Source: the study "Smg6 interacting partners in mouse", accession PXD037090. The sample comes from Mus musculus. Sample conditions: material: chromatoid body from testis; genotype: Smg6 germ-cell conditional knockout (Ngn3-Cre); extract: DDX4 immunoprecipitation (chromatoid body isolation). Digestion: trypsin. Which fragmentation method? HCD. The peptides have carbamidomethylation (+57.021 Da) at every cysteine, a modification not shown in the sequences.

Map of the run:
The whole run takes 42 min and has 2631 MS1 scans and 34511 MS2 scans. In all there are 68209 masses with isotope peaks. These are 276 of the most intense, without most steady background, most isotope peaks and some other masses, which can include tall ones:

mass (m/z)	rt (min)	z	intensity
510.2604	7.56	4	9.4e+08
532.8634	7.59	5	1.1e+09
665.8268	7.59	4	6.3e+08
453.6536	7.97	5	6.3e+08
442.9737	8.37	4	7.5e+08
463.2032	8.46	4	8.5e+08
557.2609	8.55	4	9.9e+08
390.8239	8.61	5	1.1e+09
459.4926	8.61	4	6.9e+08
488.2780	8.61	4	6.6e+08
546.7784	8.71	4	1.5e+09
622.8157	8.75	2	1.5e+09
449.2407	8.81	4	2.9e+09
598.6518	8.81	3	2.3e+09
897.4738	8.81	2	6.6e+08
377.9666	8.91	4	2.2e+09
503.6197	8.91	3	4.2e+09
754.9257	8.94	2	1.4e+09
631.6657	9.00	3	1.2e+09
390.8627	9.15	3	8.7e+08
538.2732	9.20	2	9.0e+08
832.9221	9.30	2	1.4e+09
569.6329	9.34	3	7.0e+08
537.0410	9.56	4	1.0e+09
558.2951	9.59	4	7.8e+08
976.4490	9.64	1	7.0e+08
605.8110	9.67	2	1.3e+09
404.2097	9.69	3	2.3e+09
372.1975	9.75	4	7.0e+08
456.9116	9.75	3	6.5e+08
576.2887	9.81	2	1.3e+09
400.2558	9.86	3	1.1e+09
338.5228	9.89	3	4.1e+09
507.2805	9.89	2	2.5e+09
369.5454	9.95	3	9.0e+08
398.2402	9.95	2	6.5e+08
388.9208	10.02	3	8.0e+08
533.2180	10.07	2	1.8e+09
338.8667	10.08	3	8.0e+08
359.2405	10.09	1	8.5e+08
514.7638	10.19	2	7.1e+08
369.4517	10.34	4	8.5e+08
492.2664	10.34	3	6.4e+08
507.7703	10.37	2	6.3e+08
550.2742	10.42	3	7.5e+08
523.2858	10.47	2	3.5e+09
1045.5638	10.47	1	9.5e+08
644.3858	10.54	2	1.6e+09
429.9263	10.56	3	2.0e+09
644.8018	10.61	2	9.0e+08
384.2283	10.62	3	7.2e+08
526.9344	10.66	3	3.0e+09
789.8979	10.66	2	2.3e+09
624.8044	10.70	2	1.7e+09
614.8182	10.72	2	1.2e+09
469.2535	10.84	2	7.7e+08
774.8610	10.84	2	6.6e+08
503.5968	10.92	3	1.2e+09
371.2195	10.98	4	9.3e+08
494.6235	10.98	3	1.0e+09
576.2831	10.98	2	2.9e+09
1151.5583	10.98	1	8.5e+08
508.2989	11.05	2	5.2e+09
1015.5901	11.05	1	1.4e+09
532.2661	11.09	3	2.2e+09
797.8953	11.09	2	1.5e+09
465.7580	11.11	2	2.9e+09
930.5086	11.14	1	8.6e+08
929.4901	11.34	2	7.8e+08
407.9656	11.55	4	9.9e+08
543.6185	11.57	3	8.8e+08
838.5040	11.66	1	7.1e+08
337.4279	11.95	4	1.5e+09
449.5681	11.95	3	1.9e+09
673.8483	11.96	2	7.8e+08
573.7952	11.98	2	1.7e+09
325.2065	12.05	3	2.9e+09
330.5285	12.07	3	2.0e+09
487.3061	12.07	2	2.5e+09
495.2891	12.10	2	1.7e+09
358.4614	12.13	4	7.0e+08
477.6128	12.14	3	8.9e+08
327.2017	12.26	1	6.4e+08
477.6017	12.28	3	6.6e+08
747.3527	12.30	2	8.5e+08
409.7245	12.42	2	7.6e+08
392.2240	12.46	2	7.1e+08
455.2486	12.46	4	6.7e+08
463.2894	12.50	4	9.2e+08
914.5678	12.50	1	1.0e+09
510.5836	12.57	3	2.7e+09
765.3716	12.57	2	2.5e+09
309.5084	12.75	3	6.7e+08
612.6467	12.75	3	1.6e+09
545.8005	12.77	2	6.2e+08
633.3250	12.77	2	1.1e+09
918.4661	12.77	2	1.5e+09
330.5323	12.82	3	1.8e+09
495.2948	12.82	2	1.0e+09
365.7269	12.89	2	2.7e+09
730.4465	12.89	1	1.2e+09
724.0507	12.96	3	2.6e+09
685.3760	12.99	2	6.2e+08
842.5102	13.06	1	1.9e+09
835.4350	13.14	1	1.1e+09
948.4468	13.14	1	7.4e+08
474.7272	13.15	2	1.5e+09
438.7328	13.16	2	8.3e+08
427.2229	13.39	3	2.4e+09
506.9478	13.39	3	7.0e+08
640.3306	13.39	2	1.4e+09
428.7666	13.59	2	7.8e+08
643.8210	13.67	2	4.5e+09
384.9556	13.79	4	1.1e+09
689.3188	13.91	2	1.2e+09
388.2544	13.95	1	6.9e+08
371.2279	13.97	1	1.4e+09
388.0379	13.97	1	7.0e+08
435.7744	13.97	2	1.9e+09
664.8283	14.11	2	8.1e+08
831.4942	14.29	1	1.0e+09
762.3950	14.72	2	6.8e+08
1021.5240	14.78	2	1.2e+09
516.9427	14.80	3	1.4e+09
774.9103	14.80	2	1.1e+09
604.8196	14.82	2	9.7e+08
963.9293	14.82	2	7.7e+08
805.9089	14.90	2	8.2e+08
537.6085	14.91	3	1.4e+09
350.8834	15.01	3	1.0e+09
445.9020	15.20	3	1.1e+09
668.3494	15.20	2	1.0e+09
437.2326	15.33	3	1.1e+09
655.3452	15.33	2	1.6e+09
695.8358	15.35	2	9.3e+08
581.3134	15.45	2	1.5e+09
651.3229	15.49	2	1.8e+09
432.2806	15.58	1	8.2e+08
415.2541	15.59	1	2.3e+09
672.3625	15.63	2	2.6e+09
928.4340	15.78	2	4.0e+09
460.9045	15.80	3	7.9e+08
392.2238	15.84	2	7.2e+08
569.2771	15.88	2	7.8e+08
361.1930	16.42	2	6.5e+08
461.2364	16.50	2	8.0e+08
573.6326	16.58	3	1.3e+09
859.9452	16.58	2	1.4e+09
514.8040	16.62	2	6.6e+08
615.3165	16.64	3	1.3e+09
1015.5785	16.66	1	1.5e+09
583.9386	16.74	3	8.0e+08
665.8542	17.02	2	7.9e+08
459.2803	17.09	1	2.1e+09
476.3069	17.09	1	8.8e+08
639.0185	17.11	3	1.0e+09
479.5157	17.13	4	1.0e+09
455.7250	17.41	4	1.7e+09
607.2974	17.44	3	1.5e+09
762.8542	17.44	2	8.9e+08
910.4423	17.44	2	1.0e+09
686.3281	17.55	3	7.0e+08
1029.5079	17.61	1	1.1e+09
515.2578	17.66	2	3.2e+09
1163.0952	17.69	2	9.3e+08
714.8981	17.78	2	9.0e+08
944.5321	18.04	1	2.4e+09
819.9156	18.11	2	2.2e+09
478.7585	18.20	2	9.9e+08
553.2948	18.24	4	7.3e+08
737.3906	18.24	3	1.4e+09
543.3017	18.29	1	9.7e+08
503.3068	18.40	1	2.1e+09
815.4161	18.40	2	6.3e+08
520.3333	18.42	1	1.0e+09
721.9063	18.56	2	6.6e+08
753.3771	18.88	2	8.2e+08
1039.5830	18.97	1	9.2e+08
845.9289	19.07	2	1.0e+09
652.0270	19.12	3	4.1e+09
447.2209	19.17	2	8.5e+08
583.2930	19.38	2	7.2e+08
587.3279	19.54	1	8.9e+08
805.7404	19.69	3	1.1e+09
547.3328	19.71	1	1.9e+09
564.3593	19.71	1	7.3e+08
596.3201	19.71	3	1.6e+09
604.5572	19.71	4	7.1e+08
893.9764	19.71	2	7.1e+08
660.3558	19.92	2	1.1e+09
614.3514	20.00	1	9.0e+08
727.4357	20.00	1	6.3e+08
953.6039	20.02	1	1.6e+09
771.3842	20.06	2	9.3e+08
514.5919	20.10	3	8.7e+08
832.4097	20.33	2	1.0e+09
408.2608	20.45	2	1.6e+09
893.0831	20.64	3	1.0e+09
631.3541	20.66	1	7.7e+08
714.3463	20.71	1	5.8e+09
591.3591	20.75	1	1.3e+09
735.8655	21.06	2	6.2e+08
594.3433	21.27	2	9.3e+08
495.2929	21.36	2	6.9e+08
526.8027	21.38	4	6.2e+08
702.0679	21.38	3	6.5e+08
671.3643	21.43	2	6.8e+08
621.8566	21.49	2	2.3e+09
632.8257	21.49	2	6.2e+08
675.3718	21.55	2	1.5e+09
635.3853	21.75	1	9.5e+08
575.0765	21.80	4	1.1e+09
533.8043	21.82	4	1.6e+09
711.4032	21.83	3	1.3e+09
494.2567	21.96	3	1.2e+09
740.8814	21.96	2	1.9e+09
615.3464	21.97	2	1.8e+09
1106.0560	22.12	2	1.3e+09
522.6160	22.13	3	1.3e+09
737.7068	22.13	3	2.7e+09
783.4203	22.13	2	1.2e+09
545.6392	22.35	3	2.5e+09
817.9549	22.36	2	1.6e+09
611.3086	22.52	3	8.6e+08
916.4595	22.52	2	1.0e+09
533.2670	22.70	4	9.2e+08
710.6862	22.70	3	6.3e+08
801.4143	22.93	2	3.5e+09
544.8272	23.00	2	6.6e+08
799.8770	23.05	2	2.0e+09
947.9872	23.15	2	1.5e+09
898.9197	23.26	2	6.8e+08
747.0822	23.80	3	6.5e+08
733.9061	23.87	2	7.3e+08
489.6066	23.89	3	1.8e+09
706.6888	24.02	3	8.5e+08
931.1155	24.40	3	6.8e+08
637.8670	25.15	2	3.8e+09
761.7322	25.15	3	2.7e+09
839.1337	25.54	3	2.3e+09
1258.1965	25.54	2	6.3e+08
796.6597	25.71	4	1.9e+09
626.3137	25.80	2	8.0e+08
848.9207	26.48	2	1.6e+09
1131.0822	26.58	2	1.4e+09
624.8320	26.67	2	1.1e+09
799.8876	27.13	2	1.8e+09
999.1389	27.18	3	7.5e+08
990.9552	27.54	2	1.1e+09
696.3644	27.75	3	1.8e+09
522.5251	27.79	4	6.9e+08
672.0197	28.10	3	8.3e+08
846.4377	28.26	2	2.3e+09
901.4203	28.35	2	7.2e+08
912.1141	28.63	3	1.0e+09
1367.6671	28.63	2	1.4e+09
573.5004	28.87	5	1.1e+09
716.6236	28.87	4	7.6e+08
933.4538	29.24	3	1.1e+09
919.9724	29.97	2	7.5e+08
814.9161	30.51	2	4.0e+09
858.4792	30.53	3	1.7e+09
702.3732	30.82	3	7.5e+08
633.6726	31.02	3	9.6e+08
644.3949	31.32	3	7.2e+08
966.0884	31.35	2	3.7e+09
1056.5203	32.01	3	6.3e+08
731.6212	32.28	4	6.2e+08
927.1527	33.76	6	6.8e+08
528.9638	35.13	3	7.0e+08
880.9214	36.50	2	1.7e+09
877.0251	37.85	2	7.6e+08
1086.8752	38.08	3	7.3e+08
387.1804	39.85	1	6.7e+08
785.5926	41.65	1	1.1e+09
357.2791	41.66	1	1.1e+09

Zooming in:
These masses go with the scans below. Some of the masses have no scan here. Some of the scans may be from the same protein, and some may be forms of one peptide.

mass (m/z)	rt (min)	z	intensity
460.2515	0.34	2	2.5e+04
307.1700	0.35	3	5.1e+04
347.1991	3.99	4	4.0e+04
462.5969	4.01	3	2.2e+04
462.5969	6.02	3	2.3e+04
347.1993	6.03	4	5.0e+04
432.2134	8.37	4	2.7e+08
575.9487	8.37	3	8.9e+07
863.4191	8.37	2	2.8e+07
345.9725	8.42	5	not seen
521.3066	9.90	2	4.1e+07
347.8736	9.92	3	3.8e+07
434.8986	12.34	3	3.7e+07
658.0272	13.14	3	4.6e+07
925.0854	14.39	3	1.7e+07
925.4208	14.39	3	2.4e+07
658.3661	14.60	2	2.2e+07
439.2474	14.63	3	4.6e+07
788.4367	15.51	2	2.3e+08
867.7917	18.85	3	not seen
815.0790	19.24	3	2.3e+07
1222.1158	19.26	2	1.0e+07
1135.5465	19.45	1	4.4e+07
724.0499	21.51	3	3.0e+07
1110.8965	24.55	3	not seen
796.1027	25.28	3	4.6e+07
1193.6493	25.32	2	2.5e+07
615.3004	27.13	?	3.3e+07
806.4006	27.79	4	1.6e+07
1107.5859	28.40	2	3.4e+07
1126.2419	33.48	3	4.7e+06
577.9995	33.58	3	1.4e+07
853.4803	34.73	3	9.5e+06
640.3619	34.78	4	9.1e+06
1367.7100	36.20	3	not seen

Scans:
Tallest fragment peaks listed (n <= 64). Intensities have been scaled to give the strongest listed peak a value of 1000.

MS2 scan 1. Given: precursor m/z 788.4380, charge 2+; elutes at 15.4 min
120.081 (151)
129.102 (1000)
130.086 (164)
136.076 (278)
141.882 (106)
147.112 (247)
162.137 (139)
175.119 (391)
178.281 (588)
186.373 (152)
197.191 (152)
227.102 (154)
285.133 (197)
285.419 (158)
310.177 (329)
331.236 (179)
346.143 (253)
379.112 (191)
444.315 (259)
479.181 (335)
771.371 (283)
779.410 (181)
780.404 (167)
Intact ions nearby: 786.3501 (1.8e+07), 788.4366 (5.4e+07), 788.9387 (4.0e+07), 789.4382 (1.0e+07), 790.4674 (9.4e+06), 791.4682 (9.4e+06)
What each peak is: nothing assigned
Candidates, best first: unidentified

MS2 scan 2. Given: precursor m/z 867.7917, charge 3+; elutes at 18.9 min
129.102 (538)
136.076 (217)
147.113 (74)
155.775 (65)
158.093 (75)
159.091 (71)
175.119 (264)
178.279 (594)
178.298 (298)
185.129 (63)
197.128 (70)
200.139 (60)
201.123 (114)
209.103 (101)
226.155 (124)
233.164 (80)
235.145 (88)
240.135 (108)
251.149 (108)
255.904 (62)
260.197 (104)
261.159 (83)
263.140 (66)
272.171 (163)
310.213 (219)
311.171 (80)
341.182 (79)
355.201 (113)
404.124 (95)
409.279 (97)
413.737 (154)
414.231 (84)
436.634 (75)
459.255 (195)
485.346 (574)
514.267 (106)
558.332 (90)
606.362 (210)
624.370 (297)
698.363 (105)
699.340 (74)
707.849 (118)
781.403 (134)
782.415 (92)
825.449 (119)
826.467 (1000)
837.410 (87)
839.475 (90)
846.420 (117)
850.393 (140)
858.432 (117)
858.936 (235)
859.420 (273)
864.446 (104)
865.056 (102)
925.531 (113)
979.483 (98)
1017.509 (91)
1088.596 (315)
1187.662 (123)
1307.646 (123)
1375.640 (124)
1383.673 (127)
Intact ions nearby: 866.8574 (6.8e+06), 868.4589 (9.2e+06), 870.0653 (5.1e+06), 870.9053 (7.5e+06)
What each peak is:
147.113: y1 +K
260.197: y2 +L
485.346: y4 +PK
826.467: y7 +PED
413.737: y7++
925.531: y8 +V
1088.596: y9 +Y
1187.662: y10 +V
185.129: b2 +LA
707.849: b14++
129.102: y1-H2O
341.182: b7-NH3++
699.340: b14-NH3++
404.124: int CGGE
136.076: imm(Y)
Candidates, best first:
  LAKEQGATVLCGGEVYVPEDPKLK | strong
From: 4-trimethylaminobutyraldehyde dehydrogenase (Aldh9a1, Q9JLJ2)

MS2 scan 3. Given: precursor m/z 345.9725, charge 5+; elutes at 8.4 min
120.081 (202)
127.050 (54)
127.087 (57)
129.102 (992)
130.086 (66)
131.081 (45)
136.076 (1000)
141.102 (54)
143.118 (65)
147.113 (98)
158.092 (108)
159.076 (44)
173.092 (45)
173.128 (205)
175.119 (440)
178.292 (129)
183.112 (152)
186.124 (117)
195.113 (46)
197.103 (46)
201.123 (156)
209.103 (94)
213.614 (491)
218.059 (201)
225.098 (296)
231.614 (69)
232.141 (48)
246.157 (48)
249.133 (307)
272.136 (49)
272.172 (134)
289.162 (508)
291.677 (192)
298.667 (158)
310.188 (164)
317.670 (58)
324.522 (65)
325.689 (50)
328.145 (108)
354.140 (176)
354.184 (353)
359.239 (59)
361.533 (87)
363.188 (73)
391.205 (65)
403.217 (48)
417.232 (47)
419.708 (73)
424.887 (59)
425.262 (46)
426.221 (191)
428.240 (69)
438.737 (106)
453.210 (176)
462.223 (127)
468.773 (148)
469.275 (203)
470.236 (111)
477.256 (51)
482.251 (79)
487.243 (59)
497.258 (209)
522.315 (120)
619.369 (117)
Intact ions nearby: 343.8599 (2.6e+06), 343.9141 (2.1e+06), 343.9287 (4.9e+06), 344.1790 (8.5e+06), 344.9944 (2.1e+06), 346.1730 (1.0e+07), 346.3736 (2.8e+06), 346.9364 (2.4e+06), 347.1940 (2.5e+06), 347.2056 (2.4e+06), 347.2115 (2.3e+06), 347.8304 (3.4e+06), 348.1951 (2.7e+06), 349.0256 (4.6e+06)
What each peak is:
175.119: y1 +R
232.141: y2 +G
289.162: y3 +G
426.221: y4 +H
213.614: y4++
497.258: y5 +A
249.133: y5++
298.667: y6++ +V
363.188: y7++ +E
225.098: b2 +SH
354.140: b3 +E
453.210: b4 +V
419.708: b8++
158.092: y1-NH3
272.136: y3-NH3
354.184: y7-H2O++
317.670: b6-H2O++
197.103: a2
209.103: int AH
136.076: imm(Y)
Candidates, best first:
  SHEVKAEGYEVAHGGR | very strong
From: Serine/threonine-protein phosphatase 5 (Ppp5c, Q60676)

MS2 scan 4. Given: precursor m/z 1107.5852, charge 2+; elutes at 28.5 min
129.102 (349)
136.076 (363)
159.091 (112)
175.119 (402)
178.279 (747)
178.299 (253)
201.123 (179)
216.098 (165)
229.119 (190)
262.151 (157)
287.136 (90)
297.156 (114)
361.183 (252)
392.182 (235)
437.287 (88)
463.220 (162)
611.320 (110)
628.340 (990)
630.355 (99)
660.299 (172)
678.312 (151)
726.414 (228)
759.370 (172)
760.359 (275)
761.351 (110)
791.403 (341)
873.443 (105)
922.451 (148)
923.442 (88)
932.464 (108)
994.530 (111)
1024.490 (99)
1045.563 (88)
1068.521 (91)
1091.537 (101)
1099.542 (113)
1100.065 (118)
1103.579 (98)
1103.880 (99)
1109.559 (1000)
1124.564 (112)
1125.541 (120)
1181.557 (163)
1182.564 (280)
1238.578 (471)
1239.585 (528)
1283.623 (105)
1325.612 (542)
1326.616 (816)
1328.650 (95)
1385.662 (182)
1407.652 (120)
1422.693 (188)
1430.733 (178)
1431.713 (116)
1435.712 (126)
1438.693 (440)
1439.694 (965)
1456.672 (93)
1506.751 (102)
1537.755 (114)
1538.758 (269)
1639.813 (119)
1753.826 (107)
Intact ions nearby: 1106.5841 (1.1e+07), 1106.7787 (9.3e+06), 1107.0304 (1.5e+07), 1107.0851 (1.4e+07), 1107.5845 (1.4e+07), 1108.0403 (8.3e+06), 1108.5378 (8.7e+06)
What each peak is: nothing assigned
Candidates, best first: no peptide assigned
Seems to contain ions of: DLYANTVLSGGTTMYPGIADR, 2+, precursor 1108.04. Ions: y1 175.119, b2 229.119, y3 361.183, b3 392.182, b4 463.220, y6 628.340, b6 678.312, y7 791.403, y8 922.451, b11 1091.537, y11 1181.557, y12 1238.578, y13 1325.612, y14 1438.693

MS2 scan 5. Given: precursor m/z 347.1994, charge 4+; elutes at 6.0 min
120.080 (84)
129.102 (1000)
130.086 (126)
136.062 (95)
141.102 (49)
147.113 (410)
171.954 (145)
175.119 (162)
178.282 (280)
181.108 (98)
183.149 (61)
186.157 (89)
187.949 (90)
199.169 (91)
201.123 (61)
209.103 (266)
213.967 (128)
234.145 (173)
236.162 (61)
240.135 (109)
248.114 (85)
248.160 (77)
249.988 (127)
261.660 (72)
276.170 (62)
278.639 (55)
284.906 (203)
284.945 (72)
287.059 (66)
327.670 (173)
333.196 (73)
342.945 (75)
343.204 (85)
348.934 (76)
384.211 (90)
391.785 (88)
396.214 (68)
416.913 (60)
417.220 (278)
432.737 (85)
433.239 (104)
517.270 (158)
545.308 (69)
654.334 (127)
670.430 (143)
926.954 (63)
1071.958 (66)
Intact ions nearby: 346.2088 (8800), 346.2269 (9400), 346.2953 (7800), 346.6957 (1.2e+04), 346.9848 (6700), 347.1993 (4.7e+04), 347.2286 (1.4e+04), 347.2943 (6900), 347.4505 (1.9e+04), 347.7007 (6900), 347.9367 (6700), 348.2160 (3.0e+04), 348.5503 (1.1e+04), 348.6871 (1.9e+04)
What each peak is:
147.113: y1 +K
517.270: y5
654.334: y6 +H
327.670: y6++
384.211: y7++ +L
432.737: y8++ +P
416.913: y12+++
209.103: b2 +HA
261.660: b5++ +GKK
129.102: y1-H2O
130.086: y1-NH3
248.114: b3-H2O
181.108: a2
342.945: precursor-NH3++++
Candidates, best first:
  HAGKKPLHGGQQK | very strong
From: Interleukin enhancer-binding factor 3 (Ilf3, Q9Z1X4)

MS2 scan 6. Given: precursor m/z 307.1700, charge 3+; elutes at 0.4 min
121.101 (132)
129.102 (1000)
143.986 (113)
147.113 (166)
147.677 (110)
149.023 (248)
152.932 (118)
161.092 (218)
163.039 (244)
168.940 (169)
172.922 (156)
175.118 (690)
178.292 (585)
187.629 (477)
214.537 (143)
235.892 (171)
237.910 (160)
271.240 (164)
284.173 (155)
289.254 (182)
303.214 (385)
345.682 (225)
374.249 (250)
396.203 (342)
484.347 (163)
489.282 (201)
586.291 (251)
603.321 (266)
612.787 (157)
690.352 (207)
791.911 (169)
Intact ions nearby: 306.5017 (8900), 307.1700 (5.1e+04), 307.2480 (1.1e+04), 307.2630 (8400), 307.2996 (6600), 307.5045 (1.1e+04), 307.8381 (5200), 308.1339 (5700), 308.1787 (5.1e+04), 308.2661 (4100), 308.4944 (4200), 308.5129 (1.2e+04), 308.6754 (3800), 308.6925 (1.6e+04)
What each peak is:
175.118: y1 +R
303.214: y2 +K
374.249: y3 +A
187.629: y3++
489.282: y4 +D
603.321: y5 +N
690.352: y6 +S
345.682: y6++
396.203: y7++ +T
586.291: y5-NH3
Candidates, best first:
  KTSNDAKR | very strong
From: Protein disulfide-isomerase A4 (Pdia4, P08003)

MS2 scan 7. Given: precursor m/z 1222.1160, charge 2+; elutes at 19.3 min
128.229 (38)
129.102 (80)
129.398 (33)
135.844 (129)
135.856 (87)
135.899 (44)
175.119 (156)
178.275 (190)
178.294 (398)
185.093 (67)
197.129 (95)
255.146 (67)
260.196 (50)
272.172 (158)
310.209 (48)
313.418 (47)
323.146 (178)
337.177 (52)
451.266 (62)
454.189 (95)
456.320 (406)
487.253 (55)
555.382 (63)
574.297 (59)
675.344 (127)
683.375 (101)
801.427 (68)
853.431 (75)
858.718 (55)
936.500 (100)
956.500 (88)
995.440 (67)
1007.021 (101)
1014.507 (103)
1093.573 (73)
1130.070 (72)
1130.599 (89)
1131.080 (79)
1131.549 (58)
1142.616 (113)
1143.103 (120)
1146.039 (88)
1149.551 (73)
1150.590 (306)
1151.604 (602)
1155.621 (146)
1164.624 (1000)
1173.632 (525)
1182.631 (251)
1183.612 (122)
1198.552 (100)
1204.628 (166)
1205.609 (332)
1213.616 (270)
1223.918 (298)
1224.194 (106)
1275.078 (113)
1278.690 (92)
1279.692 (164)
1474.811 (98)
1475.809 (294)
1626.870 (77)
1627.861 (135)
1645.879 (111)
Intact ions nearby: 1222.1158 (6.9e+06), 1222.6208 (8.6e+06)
What each peak is:
260.196: y2 +LK
456.320: y4 +PV
555.382: y5 +V
1645.879: y14
323.146: b3 +GQH
454.189: b4 +M
129.102: y1-H2O
1213.616: precursor-NH3++
Candidates, best first:
  GQHMSEQFSQVNCLNKVPVLK | strong
From: Glutathione S-transferase theta-2 (Gstt2, Q61133)

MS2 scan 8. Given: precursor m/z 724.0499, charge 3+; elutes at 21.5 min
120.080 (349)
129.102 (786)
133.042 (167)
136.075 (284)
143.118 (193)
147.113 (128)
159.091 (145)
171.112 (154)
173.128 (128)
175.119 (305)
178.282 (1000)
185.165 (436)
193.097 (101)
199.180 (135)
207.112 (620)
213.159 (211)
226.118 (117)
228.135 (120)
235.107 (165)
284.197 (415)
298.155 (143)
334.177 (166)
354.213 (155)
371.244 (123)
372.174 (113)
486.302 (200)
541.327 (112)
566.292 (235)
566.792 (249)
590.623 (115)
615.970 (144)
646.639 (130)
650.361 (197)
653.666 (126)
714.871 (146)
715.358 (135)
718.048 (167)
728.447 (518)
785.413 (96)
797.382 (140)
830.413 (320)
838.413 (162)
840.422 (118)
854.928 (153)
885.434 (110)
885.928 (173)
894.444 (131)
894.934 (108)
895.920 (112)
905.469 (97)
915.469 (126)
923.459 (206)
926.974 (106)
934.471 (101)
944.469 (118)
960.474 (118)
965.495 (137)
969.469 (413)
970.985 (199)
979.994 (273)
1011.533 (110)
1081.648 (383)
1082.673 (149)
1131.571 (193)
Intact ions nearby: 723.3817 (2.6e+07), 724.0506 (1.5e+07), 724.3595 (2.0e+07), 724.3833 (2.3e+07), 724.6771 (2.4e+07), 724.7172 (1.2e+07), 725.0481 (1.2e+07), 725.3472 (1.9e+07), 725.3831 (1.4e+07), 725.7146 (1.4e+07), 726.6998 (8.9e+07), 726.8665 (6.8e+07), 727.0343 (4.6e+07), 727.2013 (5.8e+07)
What each peak is:
175.119: y1 +R
371.244: y3 +PV
728.447: y6 +PLF
1081.648: y10
541.327: y10++
830.413: y15++
894.444: y16++ +Q
171.112: b2 +GL
284.197: b3 +L
354.213: y3-NH3
885.434: y16-H2O++
885.928: y16-NH3++
143.118: a2
718.048: precursor-H2O+++
226.118: int PAG
120.080: imm(F)
133.042: imm(C(cam))
Candidates, best first:
  GLLVQSCDSEPAGKPLFPVR | strong
From: 8-oxo-dGDP phosphatase NUDT18 (Nudt18, Q3U2V3)

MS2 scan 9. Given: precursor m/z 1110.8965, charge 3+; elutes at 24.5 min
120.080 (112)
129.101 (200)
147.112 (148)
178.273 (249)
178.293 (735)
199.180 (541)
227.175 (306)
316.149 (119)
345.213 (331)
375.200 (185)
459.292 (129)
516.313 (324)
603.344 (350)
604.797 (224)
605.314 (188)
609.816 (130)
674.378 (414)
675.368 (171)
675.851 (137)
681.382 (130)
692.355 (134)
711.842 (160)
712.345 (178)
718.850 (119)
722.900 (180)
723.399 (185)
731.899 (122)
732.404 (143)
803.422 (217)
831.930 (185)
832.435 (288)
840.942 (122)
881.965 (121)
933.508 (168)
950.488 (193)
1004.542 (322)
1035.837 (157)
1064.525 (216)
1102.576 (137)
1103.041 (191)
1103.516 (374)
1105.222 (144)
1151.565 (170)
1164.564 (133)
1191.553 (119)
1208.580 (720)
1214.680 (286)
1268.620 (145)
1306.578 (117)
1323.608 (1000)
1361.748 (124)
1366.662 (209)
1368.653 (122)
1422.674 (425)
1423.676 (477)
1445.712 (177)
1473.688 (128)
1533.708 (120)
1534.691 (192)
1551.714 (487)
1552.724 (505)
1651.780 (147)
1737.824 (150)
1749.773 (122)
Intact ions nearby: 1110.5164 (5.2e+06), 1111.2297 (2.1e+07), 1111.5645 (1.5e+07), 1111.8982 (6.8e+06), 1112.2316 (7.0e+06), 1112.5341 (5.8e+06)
What each peak is:
147.112: y1 +K
459.292: y4 +PSK
516.313: y5 +G
603.344: y6 +S
674.378: y7 +A
803.422: y8 +E
950.488: y9 +F
1064.525: y10 +N
1151.565: y11 +S
1208.580: y12 +G
604.797: y12++
1323.608: y13 +D
1422.674: y14 +V
711.842: y14++
1551.714: y15 +E
1737.824: y17 +SV
1552.724: y30++
227.175: b2 +LI
933.508: b9
1004.542: b10 +A
1214.680: b12 +PI
1361.748: b13 +F
681.382: b13++
731.899: b14++ +T
840.942: b16++ +MS
129.101: y1-H2O
345.213: y3-NH3
1191.553: y12-NH3
1306.578: y13-NH3
1533.708: y15-H2O
1534.691: y15-NH3
722.900: b14-H2O++
723.399: b14-NH3++
831.930: b16-H2O++
832.435: b16-NH3++
881.965: b17-NH3++
199.180: a2
1105.222: precursor-NH3+++
316.149: int SVE
120.080: imm(F)
712.345: y14++ iso1
732.404: b14++ iso1
1423.676: y14 iso1
Candidates, best first:
  LISQTGPVHAPIFTMSVEVDGSNFEASGPSKK | very strong
From: Interleukin enhancer-binding factor 3 (Ilf3, Q9Z1X4)

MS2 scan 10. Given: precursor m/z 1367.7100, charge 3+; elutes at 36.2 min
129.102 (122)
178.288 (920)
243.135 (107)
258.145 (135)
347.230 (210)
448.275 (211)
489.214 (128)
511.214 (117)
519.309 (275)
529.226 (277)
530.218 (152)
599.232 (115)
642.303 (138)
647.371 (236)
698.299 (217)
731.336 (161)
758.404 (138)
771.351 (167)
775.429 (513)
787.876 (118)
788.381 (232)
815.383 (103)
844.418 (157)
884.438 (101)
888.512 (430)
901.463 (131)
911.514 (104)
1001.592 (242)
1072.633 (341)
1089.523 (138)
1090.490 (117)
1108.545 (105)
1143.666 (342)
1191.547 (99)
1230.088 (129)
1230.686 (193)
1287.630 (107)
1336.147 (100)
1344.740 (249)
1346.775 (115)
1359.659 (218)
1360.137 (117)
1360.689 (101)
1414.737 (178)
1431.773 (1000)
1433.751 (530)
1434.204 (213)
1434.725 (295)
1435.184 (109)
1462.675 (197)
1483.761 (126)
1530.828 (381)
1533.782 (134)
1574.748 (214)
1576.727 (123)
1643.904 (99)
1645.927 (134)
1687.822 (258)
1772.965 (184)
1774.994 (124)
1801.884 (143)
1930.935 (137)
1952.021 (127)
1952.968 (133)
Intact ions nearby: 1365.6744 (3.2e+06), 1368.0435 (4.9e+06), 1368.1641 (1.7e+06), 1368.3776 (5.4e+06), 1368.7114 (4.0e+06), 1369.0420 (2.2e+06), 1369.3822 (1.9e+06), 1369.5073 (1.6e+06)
What each peak is:
347.230: y3 +TVK
448.275: y4 +T
519.309: y5 +A
647.371: y6 +Q
775.429: y7 +Q
888.512: y8 +I
1001.592: y9 +L
1072.633: y10 +A
1143.666: y11 +A
1230.686: y12 +S
1344.740: y13 +N
1431.773: y14 +S
1530.828: y15 +V
1643.904: y16 +L
1772.965: y17 +E
258.145: b3 +TGV
489.214: b5 +AC
731.336: b14++
1574.748: b15 +L
787.876: b15++
1687.822: b16 +I
844.418: b16++
1108.545: b21++
129.102: y1-H2O
758.404: y7-NH3
1414.737: y14-NH3
1433.751: y27-H2O++
243.135: int EL
Candidates, best first:
  TGVACSVSQAQKDELILEGNDIELVSNSAALIQQATTVK | very strong
From: Large ribosomal subunit protein uL6 (Rpl9, P51410)

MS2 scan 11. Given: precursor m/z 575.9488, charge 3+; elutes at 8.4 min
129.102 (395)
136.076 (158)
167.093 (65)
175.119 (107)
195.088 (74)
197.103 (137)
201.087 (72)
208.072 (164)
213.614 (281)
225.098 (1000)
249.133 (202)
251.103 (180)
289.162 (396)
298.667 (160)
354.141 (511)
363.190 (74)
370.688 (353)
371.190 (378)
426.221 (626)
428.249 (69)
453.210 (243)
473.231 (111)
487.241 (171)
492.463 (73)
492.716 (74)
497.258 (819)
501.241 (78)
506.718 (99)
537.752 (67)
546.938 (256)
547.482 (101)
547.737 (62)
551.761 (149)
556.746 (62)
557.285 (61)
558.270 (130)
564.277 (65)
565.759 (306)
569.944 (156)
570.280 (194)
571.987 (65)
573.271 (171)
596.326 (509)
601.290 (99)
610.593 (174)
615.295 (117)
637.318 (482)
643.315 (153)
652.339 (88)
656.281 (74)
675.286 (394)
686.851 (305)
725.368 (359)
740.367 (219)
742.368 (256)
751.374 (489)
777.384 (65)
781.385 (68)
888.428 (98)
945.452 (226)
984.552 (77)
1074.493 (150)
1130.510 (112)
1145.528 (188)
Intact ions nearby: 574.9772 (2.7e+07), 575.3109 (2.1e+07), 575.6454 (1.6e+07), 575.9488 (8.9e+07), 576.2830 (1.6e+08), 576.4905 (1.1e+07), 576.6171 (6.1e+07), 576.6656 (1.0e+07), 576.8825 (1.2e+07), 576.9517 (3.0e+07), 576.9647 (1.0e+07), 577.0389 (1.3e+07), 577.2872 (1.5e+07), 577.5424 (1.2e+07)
The same neutral mass as scan 3, in a different charge state and at about the same time. Recurring here: that scan's y1, y3, y4, y4++, y5, y5++, y6++ and y7++.
What each peak is:
175.119: y1 +R
289.162: y3 +GG
426.221: y4 +H
213.614: y4++
497.258: y5 +A
249.133: y5++
596.326: y6 +V
298.667: y6++
725.368: y7 +E
363.190: y7++
888.428: y8 +Y
945.452: y9 +G
473.231: y9++
1074.493: y10 +E
537.752: y10++
1145.528: y11 +A
573.271: y11++
637.318: y12++ +K
686.851: y13++ +V
751.374: y14++ +E
546.938: y15+++ +H
225.098: b2 +SH
354.141: b3 +E
453.210: b4 +V
652.339: b6 +KA
781.385: b7 +E
501.241: b9++ +GY
1130.510: b10 +E
565.759: b10++
615.295: b11++ +V
742.368: y14-H2O++
564.277: b5-NH3
197.103: a2
569.944: precursor-H2O+++
167.093: int HG-CO
195.088: int HG
201.087: int AE
428.249: int EVKA
136.076: imm(Y)
570.280: precursor-H2O+++ iso1
Candidates, best first:
  SHEVKAEGYEVAHGGR | very strong
From: Serine/threonine-protein phosphatase 5 (Ppp5c, Q60676)

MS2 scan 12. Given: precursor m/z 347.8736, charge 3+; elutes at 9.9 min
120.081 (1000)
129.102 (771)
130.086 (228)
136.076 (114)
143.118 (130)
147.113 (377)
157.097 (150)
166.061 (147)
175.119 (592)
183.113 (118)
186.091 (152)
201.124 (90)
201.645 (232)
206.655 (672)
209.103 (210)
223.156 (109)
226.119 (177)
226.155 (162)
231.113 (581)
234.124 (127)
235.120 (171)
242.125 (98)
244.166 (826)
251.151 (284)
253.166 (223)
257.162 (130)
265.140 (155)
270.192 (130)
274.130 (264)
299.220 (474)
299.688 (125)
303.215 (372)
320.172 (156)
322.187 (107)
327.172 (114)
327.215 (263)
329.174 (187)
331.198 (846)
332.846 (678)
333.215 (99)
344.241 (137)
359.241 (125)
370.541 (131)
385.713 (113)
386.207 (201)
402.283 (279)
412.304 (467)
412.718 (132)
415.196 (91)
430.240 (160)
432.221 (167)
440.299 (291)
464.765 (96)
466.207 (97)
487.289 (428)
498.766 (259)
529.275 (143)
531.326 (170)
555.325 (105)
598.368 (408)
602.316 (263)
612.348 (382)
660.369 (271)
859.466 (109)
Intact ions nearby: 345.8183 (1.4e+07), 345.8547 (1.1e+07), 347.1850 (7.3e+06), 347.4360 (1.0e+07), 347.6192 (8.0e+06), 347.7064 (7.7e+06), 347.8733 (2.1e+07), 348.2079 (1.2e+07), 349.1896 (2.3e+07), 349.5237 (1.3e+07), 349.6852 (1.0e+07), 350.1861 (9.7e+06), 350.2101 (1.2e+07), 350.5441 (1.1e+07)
What each peak is:
175.119: y1 +R
432.221: y3 +QE
529.275: y4 +P
265.140: y4++
464.765: y8++
415.196: y3-NH3
Candidates, best first:
  IKISAPQER | strong
From: Beta-centractin (Actr1b, Q8R5C5)

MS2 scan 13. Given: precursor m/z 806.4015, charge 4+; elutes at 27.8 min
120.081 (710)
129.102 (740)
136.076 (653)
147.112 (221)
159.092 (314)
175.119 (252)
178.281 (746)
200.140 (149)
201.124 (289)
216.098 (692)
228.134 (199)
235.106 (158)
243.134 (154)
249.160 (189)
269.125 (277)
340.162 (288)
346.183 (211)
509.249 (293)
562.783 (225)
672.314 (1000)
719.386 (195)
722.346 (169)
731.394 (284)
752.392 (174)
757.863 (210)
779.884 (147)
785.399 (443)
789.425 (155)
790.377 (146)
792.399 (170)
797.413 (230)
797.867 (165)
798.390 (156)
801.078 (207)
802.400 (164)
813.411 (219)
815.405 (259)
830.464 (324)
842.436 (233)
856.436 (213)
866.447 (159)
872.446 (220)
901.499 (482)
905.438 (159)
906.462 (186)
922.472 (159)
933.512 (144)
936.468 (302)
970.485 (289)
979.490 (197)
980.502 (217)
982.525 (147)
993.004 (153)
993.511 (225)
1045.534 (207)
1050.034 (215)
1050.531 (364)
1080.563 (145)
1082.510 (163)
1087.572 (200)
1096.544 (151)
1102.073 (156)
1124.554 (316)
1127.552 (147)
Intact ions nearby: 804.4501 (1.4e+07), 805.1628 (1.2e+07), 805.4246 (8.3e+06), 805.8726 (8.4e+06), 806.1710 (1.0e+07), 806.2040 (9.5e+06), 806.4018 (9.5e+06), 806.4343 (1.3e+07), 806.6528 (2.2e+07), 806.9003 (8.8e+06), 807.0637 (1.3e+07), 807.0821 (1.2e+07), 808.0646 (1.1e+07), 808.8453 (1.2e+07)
What each peak is:
175.119: y1 +R
346.183: y3 +GN
509.249: y4 +Y
672.314: y5 +Y
785.399: y6 +I
856.436: y7 +A
970.485: y8 +N
1124.554: y10 +PG
562.783: y10++
797.413: y14++
200.140: b2 +AK
905.438: b8
779.884: b13++
815.405: b14++ +A
936.468: b16++ +IE
993.004: b17++ +L
1050.034: b18++ +N
813.411: b22+++
269.125: int NPG
340.162: int PGNA
120.081: imm(F)
136.076: imm(Y)
993.511: b17++ iso1
1050.531: b18++ iso1
Candidates, best first:
  AKDYENAIKFYSQAIELNPGNAIYYGNR | very strong
From: Serine/threonine-protein phosphatase 5 (Ppp5c, Q60676)

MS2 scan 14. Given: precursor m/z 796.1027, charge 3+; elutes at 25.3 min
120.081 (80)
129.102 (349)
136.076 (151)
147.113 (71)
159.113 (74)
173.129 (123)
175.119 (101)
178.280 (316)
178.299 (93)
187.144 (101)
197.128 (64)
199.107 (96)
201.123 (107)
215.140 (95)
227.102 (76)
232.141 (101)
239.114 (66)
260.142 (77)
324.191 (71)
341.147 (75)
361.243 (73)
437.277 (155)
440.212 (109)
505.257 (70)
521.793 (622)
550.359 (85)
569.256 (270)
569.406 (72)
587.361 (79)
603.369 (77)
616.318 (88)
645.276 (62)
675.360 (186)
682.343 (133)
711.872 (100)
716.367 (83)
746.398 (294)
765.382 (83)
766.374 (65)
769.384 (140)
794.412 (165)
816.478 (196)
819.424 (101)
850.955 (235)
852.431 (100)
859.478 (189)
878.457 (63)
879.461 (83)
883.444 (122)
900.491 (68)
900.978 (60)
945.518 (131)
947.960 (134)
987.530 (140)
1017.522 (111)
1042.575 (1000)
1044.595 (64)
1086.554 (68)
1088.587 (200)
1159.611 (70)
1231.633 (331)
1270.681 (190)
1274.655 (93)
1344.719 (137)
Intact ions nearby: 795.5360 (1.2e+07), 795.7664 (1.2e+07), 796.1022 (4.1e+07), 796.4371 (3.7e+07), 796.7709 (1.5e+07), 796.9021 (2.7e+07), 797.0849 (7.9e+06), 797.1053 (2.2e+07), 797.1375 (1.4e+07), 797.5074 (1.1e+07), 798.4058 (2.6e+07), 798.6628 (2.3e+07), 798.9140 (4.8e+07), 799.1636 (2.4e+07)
What each peak is:
147.113: y1 +K
361.243: y3 +TL
603.369: y5 +EI
816.478: y7 +NV
945.518: y8 +E
1042.575: y9 +P
521.793: y9++
1270.681: y11 +DI
260.142: b2 +MK
587.361: b5 +TIL
1017.522: b9
1231.633: b11 +VD
616.318: b11++
1344.719: b12 +I
129.102: y1-H2O
883.444: b16-H2O++
341.147: int PEN
440.212: int PENV
569.256: int PENVE
682.343: int PENVEI
Candidates, best first:
  MKTILSNQTVDIPENVEITLK | very strong
From: Large ribosomal subunit protein uL6 (Rpl9, P51410)

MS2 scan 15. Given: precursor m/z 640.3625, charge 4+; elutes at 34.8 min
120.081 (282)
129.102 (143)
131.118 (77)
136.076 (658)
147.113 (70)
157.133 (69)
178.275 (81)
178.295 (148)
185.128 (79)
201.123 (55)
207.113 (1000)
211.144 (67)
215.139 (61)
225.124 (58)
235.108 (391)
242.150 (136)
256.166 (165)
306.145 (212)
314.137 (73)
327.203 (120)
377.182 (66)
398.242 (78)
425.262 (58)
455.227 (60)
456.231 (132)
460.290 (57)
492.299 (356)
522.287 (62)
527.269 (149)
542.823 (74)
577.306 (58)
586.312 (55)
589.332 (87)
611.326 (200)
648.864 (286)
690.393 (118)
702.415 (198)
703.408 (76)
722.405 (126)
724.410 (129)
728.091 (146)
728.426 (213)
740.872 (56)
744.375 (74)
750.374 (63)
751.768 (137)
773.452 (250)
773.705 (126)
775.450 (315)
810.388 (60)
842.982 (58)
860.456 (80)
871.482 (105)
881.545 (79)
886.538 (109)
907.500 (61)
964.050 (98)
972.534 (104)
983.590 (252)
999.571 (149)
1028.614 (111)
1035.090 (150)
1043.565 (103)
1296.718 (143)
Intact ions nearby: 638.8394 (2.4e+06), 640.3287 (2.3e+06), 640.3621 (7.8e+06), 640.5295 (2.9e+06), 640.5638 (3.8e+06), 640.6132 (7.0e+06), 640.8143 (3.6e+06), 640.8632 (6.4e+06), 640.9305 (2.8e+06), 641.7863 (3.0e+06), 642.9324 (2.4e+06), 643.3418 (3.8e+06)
What each peak is:
147.113: y1 +K
460.290: y4 +ANK
589.332: y5 +E
702.415: y6 +L
773.452: y7 +A
886.538: y8 +L
983.590: y9 +P
492.299: y9++
542.823: y10++ +T
1296.718: y12 +PD
648.864: y12++
842.982: y15++ +KLF
907.500: y16++ +E
964.050: y17++ +L
999.571: y18++ +A
1035.090: y19++ +A
690.393: y19+++
728.091: y20+++ +L
751.768: y21+++ +A
775.450: y22+++ +A
235.108: b2 +AY
306.145: b3 +A
377.182: b4 +A
129.102: y1-H2O
207.113: a2
157.133: int AL-CO
185.128: int AL
211.144: int PL
256.166: int AAL
314.137: int PDT
327.203: int AALA
120.081: imm(F)
136.076: imm(Y)
728.426: y20+++ iso1
Candidates, best first:
  AYAALAALEKLFPDTPLALEANKK | very strong
From: Interleukin enhancer-binding factor 3 (Ilf3, Q9Z1X4)
Further peaks fit a co-eluting peptide: LQEGYDHSYYFIATFIADHIR, 4+, precursor 640.56. Ions: b2 242.150, y3 425.262, y5 611.326, y6 724.410, y7 871.482, y8 972.534, y9 1043.565

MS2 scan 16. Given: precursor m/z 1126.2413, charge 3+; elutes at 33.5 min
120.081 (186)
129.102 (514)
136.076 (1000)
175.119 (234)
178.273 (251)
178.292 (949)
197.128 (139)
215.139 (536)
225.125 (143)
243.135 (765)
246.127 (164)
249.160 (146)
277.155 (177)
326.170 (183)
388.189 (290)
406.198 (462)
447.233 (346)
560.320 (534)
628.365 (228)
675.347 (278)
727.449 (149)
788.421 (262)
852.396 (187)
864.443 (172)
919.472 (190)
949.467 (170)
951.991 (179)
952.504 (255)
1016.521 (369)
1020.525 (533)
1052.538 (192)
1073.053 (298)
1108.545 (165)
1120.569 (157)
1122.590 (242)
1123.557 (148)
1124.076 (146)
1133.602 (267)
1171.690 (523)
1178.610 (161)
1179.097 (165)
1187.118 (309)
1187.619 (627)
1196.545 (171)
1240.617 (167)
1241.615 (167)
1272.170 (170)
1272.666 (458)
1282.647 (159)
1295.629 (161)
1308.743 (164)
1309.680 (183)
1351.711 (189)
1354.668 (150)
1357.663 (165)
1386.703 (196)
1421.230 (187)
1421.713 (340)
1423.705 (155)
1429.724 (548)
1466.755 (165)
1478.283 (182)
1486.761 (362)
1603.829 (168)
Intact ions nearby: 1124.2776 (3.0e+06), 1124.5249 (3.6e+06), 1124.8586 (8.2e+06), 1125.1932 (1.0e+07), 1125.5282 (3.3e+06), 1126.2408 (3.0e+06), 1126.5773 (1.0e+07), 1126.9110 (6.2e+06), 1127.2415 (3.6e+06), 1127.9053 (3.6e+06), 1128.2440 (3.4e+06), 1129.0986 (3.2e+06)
What each peak is:
175.119: y1 +R
447.233: y4 +ASN
560.320: y5 +I
675.347: y6 +D
788.421: y7 +L
919.472: y8 +M
1020.525: y9 +T
1133.602: y10 +L
1603.829: y14
951.991: y17++ +GLE
1016.521: y18++ +E
1073.053: y19++ +I
1122.590: y20++ +V
1187.118: y21++ +E
1272.170: y23++ +GI
1429.724: y26++ +SNN
243.135: b2 +EL
406.198: b3 +Y
1179.097: b21++
1351.711: b24++ +TML
1178.610: y21-NH3++
1421.230: y26-NH3++
225.125: b2-H2O
388.189: b3-H2O
215.139: a2
1120.569: precursor-NH3+++
249.160: int LY-CO
277.155: int LY
136.076: imm(Y)
1187.619: y21++ iso1
1272.666: y23++ iso1
Candidates, best first:
  ELYLSNNGIEVIEGLENNNKLTMLDIASNR | very strong
From: Protein phosphatase 1 regulatory subunit 7 (Ppp1r7, Q3UM45)

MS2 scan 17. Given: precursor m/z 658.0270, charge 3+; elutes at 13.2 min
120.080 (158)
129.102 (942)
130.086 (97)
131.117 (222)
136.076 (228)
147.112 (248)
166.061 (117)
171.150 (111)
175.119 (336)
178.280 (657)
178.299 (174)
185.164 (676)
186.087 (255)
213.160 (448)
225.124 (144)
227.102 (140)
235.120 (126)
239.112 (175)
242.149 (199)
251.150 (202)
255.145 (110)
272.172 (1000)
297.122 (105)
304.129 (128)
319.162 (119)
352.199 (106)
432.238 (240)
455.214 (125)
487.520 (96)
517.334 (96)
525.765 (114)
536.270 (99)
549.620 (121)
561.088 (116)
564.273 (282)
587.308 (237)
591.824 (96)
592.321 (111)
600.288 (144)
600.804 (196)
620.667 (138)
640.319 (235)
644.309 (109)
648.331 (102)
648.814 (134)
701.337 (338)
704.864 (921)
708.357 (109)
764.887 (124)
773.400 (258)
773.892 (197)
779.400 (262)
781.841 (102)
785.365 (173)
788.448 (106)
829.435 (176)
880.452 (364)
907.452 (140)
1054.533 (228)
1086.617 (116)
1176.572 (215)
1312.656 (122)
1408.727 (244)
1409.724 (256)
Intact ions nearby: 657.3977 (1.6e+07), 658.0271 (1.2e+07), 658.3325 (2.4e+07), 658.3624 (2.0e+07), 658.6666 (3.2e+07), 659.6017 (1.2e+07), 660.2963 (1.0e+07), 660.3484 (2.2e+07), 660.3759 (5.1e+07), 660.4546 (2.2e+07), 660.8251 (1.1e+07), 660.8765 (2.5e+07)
What each peak is:
175.119: y1 +R
272.172: y2 +P
564.273: y4 +YE
779.400: y6 +SK
907.452: y7 +Q
1054.533: y8 +F
591.824: y9++ +K
1408.727: y11 +PE
704.864: y11++
773.400: y12++ +H
880.452: y14++ +LT
587.308: y14+++
213.160: b2 +LV
255.145: y2-NH3
764.887: y12-NH3++
185.164: a2
227.102: int PE
235.120: int HP
239.112: int TH
352.199: int LTH
120.080: imm(F)
136.076: imm(Y)
592.321: y9++ iso1
1409.724: y11 iso1
Candidates, best first:
  LVLTHPEKFQSKYEPR | very strong
From: Protein disulfide-isomerase A4 (Pdia4, P08003)

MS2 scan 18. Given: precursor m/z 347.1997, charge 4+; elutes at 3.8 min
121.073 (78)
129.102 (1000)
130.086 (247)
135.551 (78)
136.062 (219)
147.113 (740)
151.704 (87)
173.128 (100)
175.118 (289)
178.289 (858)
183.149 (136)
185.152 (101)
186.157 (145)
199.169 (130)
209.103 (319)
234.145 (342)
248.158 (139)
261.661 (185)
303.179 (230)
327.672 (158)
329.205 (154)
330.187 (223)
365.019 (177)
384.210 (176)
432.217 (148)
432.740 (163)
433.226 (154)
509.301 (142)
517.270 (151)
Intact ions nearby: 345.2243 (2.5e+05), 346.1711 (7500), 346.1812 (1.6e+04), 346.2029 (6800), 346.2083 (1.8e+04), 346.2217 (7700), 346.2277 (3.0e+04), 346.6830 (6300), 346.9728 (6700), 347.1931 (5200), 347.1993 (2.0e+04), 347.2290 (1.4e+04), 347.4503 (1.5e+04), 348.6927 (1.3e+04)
Same precursor as scan 5, but 2 min earlier. Shared peaks include that scan's b2, b5++, y1, y5, y6++, y7++ and y8++.
What each peak is:
147.113: y1 +K
517.270: y5
327.672: y6++ +H
384.210: y7++ +L
432.740: y8++ +P
209.103: b2 +HA
261.661: b5++ +GKK
129.102: y1-H2O
130.086: y1-NH3
Candidates, best first:
  HAGKKPLHGGQQK | very strong
From: Interleukin enhancer-binding factor 3 (Ilf3, Q9Z1X4)

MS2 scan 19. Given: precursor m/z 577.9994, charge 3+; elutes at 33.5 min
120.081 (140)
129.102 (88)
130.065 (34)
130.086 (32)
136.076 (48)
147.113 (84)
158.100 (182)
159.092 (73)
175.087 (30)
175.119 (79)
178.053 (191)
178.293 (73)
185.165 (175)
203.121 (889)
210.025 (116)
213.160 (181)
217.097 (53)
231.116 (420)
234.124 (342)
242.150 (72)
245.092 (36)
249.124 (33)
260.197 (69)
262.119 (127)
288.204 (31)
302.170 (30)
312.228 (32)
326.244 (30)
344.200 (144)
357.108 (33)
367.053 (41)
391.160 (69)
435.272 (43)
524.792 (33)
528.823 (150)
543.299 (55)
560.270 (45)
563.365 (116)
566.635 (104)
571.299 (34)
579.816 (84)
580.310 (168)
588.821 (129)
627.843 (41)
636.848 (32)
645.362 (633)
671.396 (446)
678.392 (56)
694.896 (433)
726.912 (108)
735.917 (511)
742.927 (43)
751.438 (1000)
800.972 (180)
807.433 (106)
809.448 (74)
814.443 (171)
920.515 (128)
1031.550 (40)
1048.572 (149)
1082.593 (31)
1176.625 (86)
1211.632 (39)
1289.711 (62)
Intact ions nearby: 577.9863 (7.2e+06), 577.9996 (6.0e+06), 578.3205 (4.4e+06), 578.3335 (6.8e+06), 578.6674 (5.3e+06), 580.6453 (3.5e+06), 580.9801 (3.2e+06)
What each peak is:
175.119: y1 +R
288.204: y2 +L
435.272: y3 +F
563.365: y4 +K
678.392: y5 +D
807.433: y6 +E
920.515: y7 +L
1048.572: y8 +Q
524.792: y8++
1176.625: y9 +Q
588.821: y9++
1289.711: y10 +L
645.362: y10++
694.896: y11++ +V
751.438: y12++ +L
800.972: y13++ +V
231.116: b2 +MV
344.200: b3 +L
1031.550: y8-NH3
579.816: y9-H2O++
580.310: y9-NH3++
636.848: y10-NH3++
742.927: y12-NH3++
203.121: a2
185.165: int VL-CO
213.160: int VL
242.150: int LQ
312.228: int VLV
326.244: int LVL
120.081: imm(F)
Candidates, best first:
  MVLVLQQLEDKFLR | very strong
From: Glutathione S-transferase theta-2 (Gstt2, Q61133)

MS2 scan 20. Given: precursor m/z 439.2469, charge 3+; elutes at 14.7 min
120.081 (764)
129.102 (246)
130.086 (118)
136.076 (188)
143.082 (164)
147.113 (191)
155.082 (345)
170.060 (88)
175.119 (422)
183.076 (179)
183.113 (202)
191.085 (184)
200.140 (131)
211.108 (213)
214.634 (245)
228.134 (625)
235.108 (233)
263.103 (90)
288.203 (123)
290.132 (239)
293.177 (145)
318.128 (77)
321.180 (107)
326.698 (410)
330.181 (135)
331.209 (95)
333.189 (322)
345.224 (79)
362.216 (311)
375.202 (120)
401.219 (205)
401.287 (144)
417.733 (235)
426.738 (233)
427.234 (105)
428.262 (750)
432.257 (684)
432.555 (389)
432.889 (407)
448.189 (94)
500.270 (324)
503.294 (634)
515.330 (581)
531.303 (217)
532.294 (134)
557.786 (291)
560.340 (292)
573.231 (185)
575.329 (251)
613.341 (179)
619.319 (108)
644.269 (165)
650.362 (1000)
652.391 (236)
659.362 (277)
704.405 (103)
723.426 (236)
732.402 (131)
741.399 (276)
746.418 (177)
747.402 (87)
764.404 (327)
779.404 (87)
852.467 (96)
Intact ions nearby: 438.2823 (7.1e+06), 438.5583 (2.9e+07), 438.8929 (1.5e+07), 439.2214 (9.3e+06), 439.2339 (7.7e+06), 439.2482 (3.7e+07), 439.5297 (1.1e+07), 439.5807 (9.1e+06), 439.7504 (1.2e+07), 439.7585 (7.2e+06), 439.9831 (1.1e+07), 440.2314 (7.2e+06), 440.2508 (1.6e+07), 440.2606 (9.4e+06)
What each peak is:
175.119: y1 +R
331.209: y3 +VG
428.262: y4 +P
214.634: y4++
575.329: y5 +F
613.341: b6
741.399: b7 +Q
120.081: imm(F)
Candidates, best first:
  SQRAGLQFPVGR | strong
From: Histone H2A.V (H2az2, Q3THW5) (or a close relative)
Further peaks fit a co-eluting peptide: QADFEAHNILR, 3+, precursor 438.56. Ions: y2 288.203, y3 401.287, y4 515.330, y5 652.391, y6 723.426, y7 852.467

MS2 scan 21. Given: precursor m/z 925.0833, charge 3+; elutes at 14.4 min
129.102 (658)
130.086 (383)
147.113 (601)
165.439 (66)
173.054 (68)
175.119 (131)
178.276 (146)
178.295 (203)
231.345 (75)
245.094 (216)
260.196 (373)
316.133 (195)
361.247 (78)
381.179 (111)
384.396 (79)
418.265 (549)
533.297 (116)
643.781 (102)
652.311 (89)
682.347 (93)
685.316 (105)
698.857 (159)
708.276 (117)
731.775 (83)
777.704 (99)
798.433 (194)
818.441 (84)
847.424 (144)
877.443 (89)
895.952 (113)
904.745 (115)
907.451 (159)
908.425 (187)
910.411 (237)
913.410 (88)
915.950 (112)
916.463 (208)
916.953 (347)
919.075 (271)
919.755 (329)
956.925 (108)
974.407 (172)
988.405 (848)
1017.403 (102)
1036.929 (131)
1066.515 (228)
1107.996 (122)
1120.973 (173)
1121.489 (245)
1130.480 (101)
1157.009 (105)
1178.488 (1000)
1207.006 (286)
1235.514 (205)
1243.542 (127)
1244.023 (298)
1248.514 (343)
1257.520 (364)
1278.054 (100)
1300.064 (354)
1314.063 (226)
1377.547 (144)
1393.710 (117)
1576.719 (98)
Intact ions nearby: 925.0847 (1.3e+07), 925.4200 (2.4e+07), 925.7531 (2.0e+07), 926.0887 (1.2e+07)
What each peak is:
147.113: y1 +K
260.196: y2 +L
361.247: y3 +T
418.265: y4 +G
533.297: y5 +D
798.433: y8 +PPA
698.857: y13++
245.094: b2 +(ac)-AM
316.133: b3 +A
1248.514: b11
1377.547: b12 +E
988.405: b17++
1036.929: b18++ +P
1120.973: b20++ +PA
1178.488: b21++ +D
1207.006: b22++ +G
1257.520: b23++ +T
1314.063: b24++ +L
129.102: y1-H2O
130.086: y1-NH3
919.075: precursor-H2O+++
173.054: int DG
381.179: int PPAD
Candidates, best first:
  (ac)-AMAEGERTECAETPRDEPPADGTLK | strong
From: Serine/threonine-protein phosphatase 5 (Ppp5c, Q60676)

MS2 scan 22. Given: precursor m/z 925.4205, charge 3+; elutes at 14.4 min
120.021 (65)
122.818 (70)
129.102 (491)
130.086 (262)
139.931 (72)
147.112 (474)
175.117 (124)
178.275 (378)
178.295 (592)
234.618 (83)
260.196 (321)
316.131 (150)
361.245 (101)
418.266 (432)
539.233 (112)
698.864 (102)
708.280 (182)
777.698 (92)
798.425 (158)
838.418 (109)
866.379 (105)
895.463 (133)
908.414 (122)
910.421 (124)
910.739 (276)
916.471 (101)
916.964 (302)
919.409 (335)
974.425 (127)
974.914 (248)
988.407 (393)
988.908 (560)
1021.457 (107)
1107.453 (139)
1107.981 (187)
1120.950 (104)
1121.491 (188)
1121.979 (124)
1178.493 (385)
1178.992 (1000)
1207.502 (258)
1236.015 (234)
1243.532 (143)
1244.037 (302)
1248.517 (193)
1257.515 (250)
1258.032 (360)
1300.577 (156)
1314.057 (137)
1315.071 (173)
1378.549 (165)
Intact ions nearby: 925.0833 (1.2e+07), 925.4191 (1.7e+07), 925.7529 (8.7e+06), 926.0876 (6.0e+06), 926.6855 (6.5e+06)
What each peak is: nothing assigned
Candidates, best first: no confident match

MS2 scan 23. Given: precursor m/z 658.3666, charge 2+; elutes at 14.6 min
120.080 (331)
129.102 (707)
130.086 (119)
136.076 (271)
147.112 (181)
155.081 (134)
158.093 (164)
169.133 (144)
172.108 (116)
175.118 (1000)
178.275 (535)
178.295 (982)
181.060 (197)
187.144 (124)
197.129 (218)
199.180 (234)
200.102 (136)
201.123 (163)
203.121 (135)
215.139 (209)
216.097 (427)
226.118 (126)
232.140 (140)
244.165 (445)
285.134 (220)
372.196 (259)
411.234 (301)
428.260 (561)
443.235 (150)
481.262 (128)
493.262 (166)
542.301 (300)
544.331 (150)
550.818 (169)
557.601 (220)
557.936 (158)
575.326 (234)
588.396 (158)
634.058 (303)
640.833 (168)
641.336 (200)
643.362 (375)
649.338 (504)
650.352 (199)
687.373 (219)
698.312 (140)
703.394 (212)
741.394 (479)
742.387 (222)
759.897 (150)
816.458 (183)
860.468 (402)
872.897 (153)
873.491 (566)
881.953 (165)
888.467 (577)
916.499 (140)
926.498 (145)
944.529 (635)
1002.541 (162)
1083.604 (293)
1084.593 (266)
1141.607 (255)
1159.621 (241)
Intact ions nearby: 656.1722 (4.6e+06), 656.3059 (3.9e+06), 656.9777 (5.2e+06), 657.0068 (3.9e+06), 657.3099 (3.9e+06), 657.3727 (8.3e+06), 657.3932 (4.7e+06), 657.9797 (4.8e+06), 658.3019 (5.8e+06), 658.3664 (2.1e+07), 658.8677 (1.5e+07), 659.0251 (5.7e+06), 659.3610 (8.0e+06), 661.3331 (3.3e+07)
The same neutral mass as scan 20, in a different charge state and at about the same time. The peaks in common include scan 20's b7, y1, y4 and y5.
What each peak is:
175.118: y1 +R
232.140: y2 +G
428.260: y4 +PV
575.326: y5 +F
703.394: y6 +Q
873.491: y8 +GL
944.529: y9 +A
550.818: y10++ +R
216.097: b2 +SQ
372.196: b3 +R
443.235: b4 +A
741.394: b7 +GLQ
888.467: b8 +F
493.262: b9++ +P
1084.593: b10 +V
1141.607: b11 +G
158.093: y1-NH3
411.234: y4-NH3
1083.604: y10-NH3
542.301: y10-NH3++
860.468: a8
169.133: int PV-CO
197.129: int PV
120.080: imm(F)
Candidates, best first:
  SQRAGLQFPVGR | very strong
From: Histone H2A.V (H2az2, Q3THW5) (or a close relative)

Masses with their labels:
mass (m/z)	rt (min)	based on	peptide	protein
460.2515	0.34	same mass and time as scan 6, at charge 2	KTSNDAKR	Pdia4
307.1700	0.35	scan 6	KTSNDAKR	Pdia4
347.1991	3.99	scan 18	HAGKKPLHGGQQK	Ilf3
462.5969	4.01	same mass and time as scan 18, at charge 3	HAGKKPLHGGQQK	Ilf3
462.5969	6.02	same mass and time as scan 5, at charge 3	HAGKKPLHGGQQK	Ilf3
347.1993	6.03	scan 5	HAGKKPLHGGQQK	Ilf3
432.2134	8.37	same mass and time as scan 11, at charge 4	SHEVKAEGYEVAHGGR	Ppp5c
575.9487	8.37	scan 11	SHEVKAEGYEVAHGGR	Ppp5c
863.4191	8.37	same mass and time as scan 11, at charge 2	SHEVKAEGYEVAHGGR	Ppp5c
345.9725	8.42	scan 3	SHEVKAEGYEVAHGGR	Ppp5c
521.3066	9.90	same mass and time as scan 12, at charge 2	IKISAPQER	Actr1b
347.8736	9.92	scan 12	IKISAPQER	Actr1b
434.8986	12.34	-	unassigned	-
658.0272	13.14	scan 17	LVLTHPEKFQSKYEPR	Pdia4
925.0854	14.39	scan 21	(ac)-AMAEGERTECAETPRDEPPADGTLK	Ppp5c
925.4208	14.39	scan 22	unassigned	-
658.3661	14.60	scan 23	SQRAGLQFPVGR	H2az2 (or a close relative)
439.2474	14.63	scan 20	SQRAGLQFPVGR	H2az2 (or a close relative)
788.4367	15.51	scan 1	unassigned	-
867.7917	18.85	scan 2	LAKEQGATVLCGGEVYVPEDPKLK	Aldh9a1
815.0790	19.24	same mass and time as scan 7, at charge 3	GQHMSEQFSQVNCLNKVPVLK	Gstt2
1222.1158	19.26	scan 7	GQHMSEQFSQVNCLNKVPVLK	Gstt2
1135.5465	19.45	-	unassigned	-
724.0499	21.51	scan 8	GLLVQSCDSEPAGKPLFPVR	Nudt18
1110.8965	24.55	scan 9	LISQTGPVHAPIFTMSVEVDGSNFEASGPSKK	Ilf3
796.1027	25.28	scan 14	MKTILSNQTVDIPENVEITLK	Rpl9
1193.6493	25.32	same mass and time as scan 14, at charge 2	MKTILSNQTVDIPENVEITLK	Rpl9
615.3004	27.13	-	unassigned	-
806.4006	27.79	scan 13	AKDYENAIKFYSQAIELNPGNAIYYGNR	Ppp5c
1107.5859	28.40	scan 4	unassigned	-
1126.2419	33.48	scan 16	ELYLSNNGIEVIEGLENNNKLTMLDIASNR	Ppp1r7
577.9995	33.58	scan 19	MVLVLQQLEDKFLR	Gstt2
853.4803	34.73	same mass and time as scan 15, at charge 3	AYAALAALEKLFPDTPLALEANKK	Ilf3
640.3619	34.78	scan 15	AYAALAALEKLFPDTPLALEANKK	Ilf3
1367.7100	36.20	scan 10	TGVACSVSQAQKDELILEGNDIELVSNSAALIQQATTVK	Rpl9

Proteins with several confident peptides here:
- Scans 3, 11, 13 and 21: 3 peptides of Serine/threonine-protein phosphatase 5 (Ppp5c, Q60676). These scans cover residues 2-26, 41-68 and 426-441 of its 499 residues.
- Scans 5, 9, 15 and 18: 3 peptides of Interleukin enhancer-binding factor 3 (Ilf3, Q9Z1X4). These scans cover residues 420-451, 578-601 and 731-743 of its 898 residues.
- Scans 6 and 17: 2 peptides of Protein disulfide-isomerase A4 (Pdia4, P08003). These scans cover residues 348-363 and 394-401 of its 638 residues.
- Scans 7 and 19: 2 peptides of Glutathione S-transferase theta-2 (Gstt2, Q61133). These scans cover residues 38-58 and 139-152 of its 244 residues.
- Scans 10 and 14: 2 peptides of Large ribosomal subunit protein uL6 (Rpl9, P51410). These scans cover residues 1-21 and 130-168 of its 192 residues.